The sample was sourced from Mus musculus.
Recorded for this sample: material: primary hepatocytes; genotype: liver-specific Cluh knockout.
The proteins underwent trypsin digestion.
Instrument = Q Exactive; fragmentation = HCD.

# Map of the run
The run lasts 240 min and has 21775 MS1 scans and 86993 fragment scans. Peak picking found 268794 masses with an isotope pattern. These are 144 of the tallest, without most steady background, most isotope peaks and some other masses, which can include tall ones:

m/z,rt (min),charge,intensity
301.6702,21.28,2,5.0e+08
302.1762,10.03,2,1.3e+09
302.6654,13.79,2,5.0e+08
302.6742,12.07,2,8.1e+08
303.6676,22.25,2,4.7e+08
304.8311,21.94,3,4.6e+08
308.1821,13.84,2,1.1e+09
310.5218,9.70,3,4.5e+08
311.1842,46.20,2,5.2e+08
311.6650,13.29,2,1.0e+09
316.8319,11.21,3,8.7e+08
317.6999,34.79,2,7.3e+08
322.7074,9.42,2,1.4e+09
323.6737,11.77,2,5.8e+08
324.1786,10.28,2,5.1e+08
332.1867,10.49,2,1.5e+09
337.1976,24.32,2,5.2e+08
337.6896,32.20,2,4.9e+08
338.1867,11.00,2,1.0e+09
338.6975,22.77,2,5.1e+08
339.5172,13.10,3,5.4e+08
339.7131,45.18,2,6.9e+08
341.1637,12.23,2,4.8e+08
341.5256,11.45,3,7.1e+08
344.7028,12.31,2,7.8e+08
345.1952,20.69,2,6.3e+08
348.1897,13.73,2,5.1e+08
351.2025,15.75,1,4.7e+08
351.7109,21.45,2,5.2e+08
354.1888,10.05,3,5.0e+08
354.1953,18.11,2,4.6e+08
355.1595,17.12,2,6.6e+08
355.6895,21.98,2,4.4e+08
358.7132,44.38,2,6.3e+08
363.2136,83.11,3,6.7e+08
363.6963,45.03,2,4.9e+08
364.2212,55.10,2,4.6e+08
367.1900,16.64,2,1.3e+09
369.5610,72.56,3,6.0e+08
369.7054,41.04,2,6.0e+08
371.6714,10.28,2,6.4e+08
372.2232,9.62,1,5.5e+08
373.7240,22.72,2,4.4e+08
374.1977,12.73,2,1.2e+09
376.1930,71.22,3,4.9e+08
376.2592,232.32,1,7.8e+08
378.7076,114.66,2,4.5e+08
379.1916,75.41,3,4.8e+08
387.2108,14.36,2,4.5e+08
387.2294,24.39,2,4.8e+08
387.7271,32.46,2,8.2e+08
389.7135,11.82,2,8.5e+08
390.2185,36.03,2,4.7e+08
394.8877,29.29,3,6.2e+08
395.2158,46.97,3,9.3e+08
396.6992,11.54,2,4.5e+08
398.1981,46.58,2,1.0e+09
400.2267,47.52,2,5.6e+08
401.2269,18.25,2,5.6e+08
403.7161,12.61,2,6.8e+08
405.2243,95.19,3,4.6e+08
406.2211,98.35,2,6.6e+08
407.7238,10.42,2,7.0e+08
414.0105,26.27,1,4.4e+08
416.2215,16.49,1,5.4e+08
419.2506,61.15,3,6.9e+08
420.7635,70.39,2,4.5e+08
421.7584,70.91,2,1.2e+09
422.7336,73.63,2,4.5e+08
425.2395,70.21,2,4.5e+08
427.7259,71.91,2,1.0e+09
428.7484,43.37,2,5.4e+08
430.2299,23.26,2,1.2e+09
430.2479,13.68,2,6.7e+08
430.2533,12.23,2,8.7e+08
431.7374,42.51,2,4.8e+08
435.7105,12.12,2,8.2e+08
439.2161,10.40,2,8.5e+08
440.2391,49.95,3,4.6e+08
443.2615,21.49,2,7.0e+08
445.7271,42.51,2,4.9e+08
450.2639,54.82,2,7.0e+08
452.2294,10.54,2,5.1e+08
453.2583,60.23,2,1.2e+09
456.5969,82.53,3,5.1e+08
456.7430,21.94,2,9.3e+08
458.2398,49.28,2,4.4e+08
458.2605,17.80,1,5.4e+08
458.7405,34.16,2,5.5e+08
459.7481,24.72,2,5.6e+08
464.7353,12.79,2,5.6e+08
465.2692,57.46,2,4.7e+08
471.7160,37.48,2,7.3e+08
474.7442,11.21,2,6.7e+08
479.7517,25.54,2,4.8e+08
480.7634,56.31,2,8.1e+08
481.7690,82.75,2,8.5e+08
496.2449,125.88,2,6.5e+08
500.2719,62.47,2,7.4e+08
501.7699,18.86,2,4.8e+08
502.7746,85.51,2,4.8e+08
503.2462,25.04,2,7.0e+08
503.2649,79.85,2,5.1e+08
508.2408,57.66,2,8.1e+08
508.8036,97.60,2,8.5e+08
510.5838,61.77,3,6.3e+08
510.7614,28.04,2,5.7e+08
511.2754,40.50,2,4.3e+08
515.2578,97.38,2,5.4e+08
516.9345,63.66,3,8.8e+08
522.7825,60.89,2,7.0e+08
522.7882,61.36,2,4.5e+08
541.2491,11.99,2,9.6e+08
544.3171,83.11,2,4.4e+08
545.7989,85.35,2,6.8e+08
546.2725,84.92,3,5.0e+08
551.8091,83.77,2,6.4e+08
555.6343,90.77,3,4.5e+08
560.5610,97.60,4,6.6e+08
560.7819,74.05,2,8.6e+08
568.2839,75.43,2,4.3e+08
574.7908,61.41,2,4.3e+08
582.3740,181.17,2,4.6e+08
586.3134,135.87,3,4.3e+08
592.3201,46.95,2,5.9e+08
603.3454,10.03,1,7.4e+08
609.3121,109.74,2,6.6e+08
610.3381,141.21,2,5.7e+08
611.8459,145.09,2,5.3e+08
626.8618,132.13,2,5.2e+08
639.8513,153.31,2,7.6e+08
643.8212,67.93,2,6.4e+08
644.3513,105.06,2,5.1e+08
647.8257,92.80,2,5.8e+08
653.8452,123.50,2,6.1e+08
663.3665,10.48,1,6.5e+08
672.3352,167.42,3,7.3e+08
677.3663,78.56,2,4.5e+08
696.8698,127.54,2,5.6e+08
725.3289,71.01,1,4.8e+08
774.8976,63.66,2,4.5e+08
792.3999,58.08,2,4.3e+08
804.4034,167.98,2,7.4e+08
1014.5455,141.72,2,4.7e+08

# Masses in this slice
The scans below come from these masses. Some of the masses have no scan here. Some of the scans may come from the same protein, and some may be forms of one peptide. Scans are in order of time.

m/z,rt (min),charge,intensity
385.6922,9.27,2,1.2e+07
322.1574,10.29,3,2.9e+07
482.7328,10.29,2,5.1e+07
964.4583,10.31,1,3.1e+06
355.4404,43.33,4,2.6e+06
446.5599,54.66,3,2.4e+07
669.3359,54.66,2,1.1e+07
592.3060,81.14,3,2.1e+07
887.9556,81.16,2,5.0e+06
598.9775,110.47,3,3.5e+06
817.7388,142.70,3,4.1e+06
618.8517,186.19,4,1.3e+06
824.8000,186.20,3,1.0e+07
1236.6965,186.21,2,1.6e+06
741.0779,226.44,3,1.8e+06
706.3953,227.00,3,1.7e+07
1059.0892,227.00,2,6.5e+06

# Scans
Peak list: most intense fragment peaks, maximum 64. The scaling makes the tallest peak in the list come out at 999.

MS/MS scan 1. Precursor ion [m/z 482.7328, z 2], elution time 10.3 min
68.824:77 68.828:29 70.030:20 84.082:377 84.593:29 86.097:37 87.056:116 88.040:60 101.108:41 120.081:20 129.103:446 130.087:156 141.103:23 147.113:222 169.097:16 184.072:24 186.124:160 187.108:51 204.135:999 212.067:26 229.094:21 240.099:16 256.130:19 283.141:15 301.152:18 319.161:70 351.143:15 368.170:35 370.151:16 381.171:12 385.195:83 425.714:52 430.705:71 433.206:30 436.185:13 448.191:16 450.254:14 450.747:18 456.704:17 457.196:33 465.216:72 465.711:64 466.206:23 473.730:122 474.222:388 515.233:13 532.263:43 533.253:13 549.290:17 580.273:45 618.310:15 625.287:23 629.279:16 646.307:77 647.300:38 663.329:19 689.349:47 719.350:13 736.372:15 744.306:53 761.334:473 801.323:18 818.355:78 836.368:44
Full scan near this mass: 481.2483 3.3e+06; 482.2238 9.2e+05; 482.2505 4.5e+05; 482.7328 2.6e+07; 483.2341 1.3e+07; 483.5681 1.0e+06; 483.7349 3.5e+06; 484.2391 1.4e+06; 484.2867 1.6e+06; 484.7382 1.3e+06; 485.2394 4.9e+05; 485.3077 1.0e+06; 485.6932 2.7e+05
Peptide: NNRFNDGK
Probability correct: 99%
Fragment matches:
147.113 y1
204.135 y2
319.161 y3
433.206 y4
580.273 y5
736.372 y6
425.714 y7(2+)
229.094 b2
385.195 b3
532.263 b4
646.307 b5
761.334 b6
381.171 b6(2+)
818.355 b7
129.103 y1-18
130.087 y1-17
186.124 y2-18
187.108 y2-17
301.152 y3-18
719.350 y6-17
212.067 b2-17
368.170 b3-17
515.233 b4-17
629.279 b5-17
744.306 b6-17
801.323 b7-17
87.056 a1
618.310 a5
473.730 precursor-18(2+)
474.222 precursor-17(2+)
84.082 K-17 immonium
88.040 D immonium
101.108 K immonium
120.081 F immonium

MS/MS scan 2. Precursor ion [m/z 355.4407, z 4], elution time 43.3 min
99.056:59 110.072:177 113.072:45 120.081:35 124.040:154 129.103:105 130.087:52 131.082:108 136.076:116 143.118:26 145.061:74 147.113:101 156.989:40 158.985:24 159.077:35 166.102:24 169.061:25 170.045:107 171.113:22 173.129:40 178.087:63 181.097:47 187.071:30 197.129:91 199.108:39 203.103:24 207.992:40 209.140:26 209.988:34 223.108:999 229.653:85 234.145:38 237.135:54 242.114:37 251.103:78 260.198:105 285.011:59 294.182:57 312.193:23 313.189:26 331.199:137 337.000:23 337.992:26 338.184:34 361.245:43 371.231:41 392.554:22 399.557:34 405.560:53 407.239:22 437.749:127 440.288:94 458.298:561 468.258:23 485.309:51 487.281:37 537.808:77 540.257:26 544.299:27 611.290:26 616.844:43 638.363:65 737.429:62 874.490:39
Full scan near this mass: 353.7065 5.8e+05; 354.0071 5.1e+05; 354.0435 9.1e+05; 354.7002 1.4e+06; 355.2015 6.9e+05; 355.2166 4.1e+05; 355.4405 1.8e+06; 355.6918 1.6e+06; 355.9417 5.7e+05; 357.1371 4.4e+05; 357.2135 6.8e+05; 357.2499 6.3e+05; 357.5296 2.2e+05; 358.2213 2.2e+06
Peptide: GEVQMEFIQLPK
Probability correct: 40%
Close rivals: something else [60%]
Fragment matches:
147.113 y1
485.309 y4
874.490 y7
437.749 y7(2+)
616.844 y10(2+)
187.071 b2
129.103 y1-18
130.087 y1-17
169.061 b2-18
159.077 a2
120.081 F immonium

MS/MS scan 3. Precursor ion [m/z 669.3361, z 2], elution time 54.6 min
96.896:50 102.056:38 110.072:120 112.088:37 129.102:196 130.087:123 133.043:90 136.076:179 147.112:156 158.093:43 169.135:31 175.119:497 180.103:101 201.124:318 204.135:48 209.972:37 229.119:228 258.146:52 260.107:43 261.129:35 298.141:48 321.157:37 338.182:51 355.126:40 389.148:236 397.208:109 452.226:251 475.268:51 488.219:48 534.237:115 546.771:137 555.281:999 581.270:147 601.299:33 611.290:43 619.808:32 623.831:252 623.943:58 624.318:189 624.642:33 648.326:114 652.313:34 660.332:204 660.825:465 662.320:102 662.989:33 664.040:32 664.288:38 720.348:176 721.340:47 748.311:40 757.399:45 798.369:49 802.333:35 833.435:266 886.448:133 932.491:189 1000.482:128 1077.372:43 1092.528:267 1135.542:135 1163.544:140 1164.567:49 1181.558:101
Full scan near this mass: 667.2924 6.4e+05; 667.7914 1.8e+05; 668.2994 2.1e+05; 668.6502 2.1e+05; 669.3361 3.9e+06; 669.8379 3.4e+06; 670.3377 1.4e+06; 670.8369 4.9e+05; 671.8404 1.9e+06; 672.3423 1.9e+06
Peptide: VEC(cam)VLRENYR
Probability correct: 99%
Fragment matches:
175.119 y1
338.182 y2
452.226 y3
581.270 y4
475.268 y7(2+)
555.281 y8(2+)
619.808 y9(2+)
229.119 b2
389.148 b3
488.219 b4
601.299 b5
757.399 b6
886.448 b7
1000.482 b8
1163.544 b9
158.093 y1-17
321.157 y2-17
720.348 y5-17
833.435 y6-17
932.491 y7-17
1092.528 y8-17
546.771 y8-17(2+)
611.290 y9-17(2+)
201.124 a2
660.332 precursor-18(2+)
660.825 precursor-17(2+)
260.107 C(cam)V internal
102.056 E immonium
112.088 R-17 immonium
133.043 C(cam) immonium
136.076 Y immonium

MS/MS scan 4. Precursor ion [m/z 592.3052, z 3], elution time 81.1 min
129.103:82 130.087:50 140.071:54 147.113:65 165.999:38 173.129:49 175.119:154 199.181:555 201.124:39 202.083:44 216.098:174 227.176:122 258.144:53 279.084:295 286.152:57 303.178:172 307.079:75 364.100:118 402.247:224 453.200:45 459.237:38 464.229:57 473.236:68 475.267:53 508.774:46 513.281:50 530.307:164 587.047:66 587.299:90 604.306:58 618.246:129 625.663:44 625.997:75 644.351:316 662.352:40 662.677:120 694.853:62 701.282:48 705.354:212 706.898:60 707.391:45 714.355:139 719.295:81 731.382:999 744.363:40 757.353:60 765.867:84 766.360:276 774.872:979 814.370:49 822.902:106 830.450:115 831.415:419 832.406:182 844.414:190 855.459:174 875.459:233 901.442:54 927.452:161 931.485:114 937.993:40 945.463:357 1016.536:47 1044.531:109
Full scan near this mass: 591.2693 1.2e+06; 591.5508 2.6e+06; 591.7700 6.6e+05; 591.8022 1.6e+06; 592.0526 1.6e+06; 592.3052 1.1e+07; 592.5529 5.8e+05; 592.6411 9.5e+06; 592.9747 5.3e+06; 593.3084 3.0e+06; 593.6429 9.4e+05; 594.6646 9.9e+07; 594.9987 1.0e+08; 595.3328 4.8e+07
Peptide: IIC(cam)RWDTVSNQVQR
Probability correct: 99%
Fragment matches:
175.119 y1
303.178 y2
402.247 y3
530.307 y4
644.351 y5
731.382 y6
830.450 y7
694.853 y11(2+)
774.872 y12(2+)
831.415 y13(2+)
227.176 b2
844.414 b6
945.463 b7
473.236 b7(2+)
1044.531 b8
286.152 y2-17
513.281 y4-17
714.355 y6-17
765.867 y12-18(2+)
766.360 y12-17(2+)
822.902 y13-17(2+)
927.452 b7-18
464.229 b7-18(2+)
199.181 a2
1016.536 a8
173.129 TV-28 internal
201.124 TV internal
202.083 SN internal
618.246 C(cam)RWD internal

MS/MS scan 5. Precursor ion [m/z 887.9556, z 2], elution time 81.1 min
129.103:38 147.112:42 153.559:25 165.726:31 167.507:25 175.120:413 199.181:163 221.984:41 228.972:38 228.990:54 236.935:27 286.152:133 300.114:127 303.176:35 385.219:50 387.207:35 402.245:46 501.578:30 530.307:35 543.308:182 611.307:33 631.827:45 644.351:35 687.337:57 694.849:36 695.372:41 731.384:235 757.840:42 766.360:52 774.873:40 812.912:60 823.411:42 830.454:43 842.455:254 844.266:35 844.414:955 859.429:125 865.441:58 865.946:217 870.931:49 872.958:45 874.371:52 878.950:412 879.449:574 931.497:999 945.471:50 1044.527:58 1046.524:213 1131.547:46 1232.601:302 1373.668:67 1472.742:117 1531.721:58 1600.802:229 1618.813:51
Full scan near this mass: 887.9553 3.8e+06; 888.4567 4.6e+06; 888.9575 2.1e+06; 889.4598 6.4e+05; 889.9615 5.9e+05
The same neutral mass as scan 4, in a different charge state and at about the same time. Shared peaks include that scan's y2, y3, y4, y5, y6, y7, y11(2+) and y12(2+).
Peptide: IIC(cam)RWDTVSNQVQR
Probability correct: 99%
Fragment matches:
175.120 y1
303.176 y2
402.245 y3
530.307 y4
644.351 y5
731.384 y6
830.454 y7
931.497 y8
1046.524 y9
1232.601 y10
694.849 y11(2+)
774.873 y12(2+)
387.207 b3
543.308 b4
844.414 b6
945.471 b7
1044.527 b8
1131.547 b9
1373.668 b11
687.337 b11(2+)
1472.742 b12
1600.802 b13
286.152 y2-17
385.219 y3-17
1531.721 y12-17
766.360 y12-17(2+)
199.181 a2
878.950 precursor-18(2+)
879.449 precursor-17(2+)

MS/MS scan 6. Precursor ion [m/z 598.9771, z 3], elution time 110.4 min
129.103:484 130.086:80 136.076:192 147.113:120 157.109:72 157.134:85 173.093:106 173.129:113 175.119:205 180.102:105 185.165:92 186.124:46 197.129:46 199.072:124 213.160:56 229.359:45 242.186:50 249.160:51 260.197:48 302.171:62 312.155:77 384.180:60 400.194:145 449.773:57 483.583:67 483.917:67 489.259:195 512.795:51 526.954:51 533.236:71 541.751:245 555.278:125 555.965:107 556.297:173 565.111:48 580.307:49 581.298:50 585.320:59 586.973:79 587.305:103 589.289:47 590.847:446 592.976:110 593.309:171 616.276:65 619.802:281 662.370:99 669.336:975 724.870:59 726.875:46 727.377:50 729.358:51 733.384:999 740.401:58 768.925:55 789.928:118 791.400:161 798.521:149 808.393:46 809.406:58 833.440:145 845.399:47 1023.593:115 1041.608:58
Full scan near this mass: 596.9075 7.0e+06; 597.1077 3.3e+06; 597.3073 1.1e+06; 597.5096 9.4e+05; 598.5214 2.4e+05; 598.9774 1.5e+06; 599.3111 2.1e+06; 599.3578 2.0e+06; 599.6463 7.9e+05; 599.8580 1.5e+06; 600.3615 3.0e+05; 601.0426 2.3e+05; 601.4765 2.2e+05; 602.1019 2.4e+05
Compared with scan 3, the neutral mass is about 457.25 Da heavier. Recurring here: scan 3's y1, y8(2+) and y9(2+).
Peptide: (ac)-SSIKVEC(cam)VLRENYR
Probability correct: 99%
Fragment matches:
175.119 y1
555.278 y8(2+)
619.802 y9(2+)
669.336 y10(2+)
733.384 y11(2+)
489.259 y11(3+)
789.928 y12(2+)
526.954 y12(3+)
833.440 y13(2+)
555.965 y13(3+)
157.109 y1-18
724.870 y11-17(2+)
199.072 b2-18
312.155 b3-18
302.171 a3
592.976 precursor-18(3+)
185.165 VL-28 internal
213.160 VL internal
242.186 IK internal
136.076 Y immonium
556.297 y13(3+)+i
593.309 precursor-18(3+)+i
Likely co-fragmented peptide: RQDLLNVLAR, charge 2, m/z 599.36; its peaks: b3 400.194, b6 740.401, y7 798.521, b9 1023.593, y9 1041.608

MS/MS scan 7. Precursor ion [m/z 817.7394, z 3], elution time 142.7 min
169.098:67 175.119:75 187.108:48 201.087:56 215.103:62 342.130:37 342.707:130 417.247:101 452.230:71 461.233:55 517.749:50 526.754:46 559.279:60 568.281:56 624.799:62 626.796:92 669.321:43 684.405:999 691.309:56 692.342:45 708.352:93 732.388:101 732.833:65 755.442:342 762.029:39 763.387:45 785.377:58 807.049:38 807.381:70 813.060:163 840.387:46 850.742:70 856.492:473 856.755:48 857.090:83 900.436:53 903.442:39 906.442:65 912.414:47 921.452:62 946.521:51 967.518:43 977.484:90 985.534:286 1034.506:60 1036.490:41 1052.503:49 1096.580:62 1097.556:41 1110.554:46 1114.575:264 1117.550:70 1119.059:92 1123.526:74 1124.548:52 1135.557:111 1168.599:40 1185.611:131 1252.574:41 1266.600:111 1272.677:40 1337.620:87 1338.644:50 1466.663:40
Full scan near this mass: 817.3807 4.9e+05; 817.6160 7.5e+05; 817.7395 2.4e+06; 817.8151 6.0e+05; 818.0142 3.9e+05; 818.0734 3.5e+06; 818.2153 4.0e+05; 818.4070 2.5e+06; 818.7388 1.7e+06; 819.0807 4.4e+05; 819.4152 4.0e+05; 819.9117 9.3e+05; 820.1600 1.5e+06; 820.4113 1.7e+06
Peptide: VDPAGRYFAGTMAEETAPAVLER
Probability correct: 99%
Fragment matches:
175.119 y1
417.247 y3
684.405 y6
342.707 y6(2+)
755.442 y7
856.492 y8
985.534 y9
1114.575 y10
1185.611 y11
1119.059 y21(2+)
215.103 b2
906.442 b8
977.484 b9
1034.506 b10
1135.557 b11
568.281 b11(2+)
1266.600 b12
1337.620 b13
669.321 b13(2+)
1466.663 b14
967.518 y9-18
1097.556 y10-17
1110.554 y21-17(2+)
1117.550 b11-18
559.279 b11-18(2+)
624.799 b12-18(2+)
187.108 a2
169.098 PA internal
201.087 AE internal

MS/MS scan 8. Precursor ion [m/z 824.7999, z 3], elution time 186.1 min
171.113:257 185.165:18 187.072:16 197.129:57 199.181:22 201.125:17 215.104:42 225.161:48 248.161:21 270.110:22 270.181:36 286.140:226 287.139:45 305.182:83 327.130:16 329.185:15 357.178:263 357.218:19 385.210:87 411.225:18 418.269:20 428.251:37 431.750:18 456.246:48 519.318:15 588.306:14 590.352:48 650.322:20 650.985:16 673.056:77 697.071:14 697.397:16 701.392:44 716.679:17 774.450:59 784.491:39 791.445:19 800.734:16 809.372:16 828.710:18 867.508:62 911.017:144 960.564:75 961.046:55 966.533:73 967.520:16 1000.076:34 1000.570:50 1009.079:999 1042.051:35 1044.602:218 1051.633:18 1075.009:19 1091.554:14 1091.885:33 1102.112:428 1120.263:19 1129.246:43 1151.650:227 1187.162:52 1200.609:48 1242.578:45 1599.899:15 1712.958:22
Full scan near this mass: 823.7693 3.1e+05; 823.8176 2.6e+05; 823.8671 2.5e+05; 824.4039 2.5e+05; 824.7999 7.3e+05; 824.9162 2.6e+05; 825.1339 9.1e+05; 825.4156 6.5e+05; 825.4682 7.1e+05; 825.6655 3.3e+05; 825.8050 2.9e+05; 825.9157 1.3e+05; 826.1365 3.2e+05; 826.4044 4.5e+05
Peptide: VAVDAPVSSVALRQLGGYVATIGTK
Probability correct: 99%
Fragment matches:
248.161 y2
305.182 y3
418.269 y4
519.318 y5
590.352 y6
966.533 y10
774.450 y15(2+)
867.508 y17(2+)
911.017 y18(2+)
960.564 y19(2+)
1009.079 y20(2+)
1044.602 y21(2+)
1102.112 y22(2+)
1151.650 y23(2+)
1187.162 y24(2+)
171.113 b2
270.181 b3
385.210 b4
456.246 b5
697.397 b14(2+)
201.125 y4-17(2+)
1000.076 y20-18(2+)
1000.570 y20-17(2+)
428.251 a5
187.072 DA internal
197.129 PV internal
215.104 VD internal
286.140 AVD internal
357.178 AVDA internal

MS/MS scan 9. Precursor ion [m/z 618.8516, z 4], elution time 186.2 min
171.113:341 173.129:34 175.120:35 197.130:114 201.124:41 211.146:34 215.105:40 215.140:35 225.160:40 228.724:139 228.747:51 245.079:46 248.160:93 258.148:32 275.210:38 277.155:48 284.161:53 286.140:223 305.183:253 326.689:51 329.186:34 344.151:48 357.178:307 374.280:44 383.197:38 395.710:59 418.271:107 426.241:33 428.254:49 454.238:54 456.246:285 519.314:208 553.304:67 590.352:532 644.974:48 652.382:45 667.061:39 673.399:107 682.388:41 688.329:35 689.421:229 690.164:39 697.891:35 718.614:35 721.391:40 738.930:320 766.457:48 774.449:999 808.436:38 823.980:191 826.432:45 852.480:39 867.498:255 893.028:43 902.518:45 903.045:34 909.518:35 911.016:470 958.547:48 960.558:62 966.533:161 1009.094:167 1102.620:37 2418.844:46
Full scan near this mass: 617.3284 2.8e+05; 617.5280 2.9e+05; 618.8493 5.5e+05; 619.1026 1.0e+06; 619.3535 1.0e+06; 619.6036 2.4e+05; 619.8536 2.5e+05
Same neutral mass as scan 8, at another charge and at about the same time. Shared peaks include scan 8's y4, y5, y6, y10, y15(2+), y17(2+), y18(2+) and y19(2+).
Peptide: VAVDAPVSSVALRQLGGYVATIGTK
Probability correct: 99%
Fragment matches:
248.160 y2
305.183 y3
418.271 y4
519.314 y5
590.352 y6
689.421 y7
852.480 y8
966.533 y10
682.388 y13(2+)
738.930 y14(2+)
774.449 y15(2+)
823.980 y16(2+)
867.498 y17(2+)
911.016 y18(2+)
960.558 y19(2+)
171.113 b2
456.246 b5
553.304 b6
826.432 b9
201.124 y4-17(2+)
721.391 b8-18
428.254 a5
197.130 PV internal
215.105 VD internal
215.140 TI internal
284.161 PVS internal
286.140 AVD internal
357.178 AVDA internal

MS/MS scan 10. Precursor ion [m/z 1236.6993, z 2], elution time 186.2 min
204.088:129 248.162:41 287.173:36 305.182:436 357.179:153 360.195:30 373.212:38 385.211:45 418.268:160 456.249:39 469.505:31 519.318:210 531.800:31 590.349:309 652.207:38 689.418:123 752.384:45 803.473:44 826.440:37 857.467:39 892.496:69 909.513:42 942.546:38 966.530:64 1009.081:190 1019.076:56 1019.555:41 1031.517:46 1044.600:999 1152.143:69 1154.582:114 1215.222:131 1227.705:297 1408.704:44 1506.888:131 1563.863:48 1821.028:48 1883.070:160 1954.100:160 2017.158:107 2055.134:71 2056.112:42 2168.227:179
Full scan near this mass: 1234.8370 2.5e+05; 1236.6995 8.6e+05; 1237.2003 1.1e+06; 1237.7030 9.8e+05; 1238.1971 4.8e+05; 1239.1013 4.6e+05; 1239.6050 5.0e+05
The same neutral mass as scan 8, at another charge and at about the same time. Recurring here: that scan's y2, y3, y4, y5, y6, y10, y20(2+) and y21(2+).
Peptide: VAVDAPVSSVALRQLGGYVATIGTK
Probability correct: 99%
Fragment matches:
248.162 y2
305.182 y3
418.268 y4
519.318 y5
590.349 y6
689.418 y7
909.513 y9
966.530 y10
1821.028 y18
2017.158 y20
1009.081 y20(2+)
1044.600 y21(2+)
385.211 b4
456.249 b5
826.440 b9
1506.888 b15
892.496 b18(2+)
1883.070 b19
1954.100 b20
2055.134 b21
2168.227 b22
287.173 y3-18
1019.076 b21-18(2+)
1019.555 b21-17(2+)
1227.705 precursor-18(2+)
357.179 AVDA internal
373.212 VSSV internal

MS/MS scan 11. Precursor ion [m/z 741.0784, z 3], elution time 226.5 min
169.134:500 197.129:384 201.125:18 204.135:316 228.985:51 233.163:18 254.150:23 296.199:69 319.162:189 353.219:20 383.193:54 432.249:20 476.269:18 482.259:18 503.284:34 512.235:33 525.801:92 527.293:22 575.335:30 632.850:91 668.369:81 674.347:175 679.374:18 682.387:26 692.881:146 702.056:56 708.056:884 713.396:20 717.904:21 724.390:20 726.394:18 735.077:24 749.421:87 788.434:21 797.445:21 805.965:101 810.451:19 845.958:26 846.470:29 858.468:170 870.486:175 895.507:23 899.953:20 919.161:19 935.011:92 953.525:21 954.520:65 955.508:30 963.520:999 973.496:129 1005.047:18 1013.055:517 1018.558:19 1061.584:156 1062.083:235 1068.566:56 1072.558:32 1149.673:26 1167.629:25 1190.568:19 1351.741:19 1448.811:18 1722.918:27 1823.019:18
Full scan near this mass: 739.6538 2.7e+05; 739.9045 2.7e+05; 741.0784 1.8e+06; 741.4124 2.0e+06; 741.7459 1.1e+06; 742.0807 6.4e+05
Peptide: unknown

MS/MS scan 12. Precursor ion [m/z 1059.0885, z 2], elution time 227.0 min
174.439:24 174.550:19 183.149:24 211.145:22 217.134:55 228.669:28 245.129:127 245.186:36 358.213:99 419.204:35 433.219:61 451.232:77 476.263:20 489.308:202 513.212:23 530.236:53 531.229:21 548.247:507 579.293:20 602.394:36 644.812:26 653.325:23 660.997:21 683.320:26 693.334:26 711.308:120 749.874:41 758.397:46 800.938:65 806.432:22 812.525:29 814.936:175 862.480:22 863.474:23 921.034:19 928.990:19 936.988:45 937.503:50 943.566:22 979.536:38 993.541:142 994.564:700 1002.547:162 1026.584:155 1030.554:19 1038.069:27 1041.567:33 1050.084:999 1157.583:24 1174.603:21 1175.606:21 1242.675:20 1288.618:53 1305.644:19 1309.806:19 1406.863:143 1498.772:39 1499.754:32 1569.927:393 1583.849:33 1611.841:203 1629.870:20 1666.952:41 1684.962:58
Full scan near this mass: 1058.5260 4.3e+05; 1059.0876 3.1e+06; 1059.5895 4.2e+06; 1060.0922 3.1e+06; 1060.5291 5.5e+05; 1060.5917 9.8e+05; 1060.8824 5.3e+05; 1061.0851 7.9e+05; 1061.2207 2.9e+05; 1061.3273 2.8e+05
Peptide: EFRDYPPLRMPIIPFLL
Probability correct: 99%
Fragment matches:
245.186 y2
489.308 y4
602.394 y5
812.525 y7
943.566 y8
1309.806 y11
1406.863 y12
1569.927 y13
1684.962 y14
921.034 y15(2+)
994.564 y16(2+)
433.219 b3
548.247 b4
711.308 b5
1174.603 b9
1305.644 b10
653.325 b10(2+)
758.397 b12(2+)
814.936 b13(2+)
936.988 b15(2+)
993.541 b16(2+)
1666.952 y14-18
530.236 b4-18
1157.583 b9-17
579.293 b9-17(2+)
1288.618 b10-17
644.812 b10-17(2+)
693.334 b11-17(2+)
749.874 b12-17(2+)
1611.841 b13-17
806.432 b13-17(2+)
683.320 a5
1050.084 precursor-18(2+)
183.149 PL-28 internal
211.145 PL internal
217.134 PF-28 internal
245.129 PF internal
358.213 IPF internal
419.204 FRD internal
1175.606 b9+i

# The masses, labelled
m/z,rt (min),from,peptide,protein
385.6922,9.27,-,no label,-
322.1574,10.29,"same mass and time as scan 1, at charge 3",NNRFNDGK,Rgn
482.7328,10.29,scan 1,NNRFNDGK,Rgn
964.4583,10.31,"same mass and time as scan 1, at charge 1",NNRFNDGK,Rgn
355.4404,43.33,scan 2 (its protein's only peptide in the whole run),GEVQMEFIQLPK (only a guess),"Map2, if the peptide is right (rests on one peptide)"
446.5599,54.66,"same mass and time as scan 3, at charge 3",VEC(cam)VLRENYR,Rgn
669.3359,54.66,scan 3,VEC(cam)VLRENYR,Rgn
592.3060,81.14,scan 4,IIC(cam)RWDTVSNQVQR,Rgn
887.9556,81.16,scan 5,IIC(cam)RWDTVSNQVQR,Rgn
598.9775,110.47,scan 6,(ac)-SSIKVEC(cam)VLRENYR,Rgn
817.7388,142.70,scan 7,VDPAGRYFAGTMAEETAPAVLER,Rgn
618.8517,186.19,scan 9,VAVDAPVSSVALRQLGGYVATIGTK,Rgn
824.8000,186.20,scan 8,VAVDAPVSSVALRQLGGYVATIGTK,Rgn
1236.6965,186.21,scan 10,VAVDAPVSSVALRQLGGYVATIGTK,Rgn
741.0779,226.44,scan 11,no label,-
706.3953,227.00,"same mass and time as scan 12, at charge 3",EFRDYPPLRMPIIPFLL,Tecr
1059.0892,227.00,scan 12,EFRDYPPLRMPIIPFLL,Tecr

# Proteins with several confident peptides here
- Scans 1, 3, 4, 5, 6, 7, 8, 9 and 10: 6 peptides of Regucalcin (Rgn, Q64374). These scans cover residues 2-15, 38-76 and 99-129 of its 299 residues.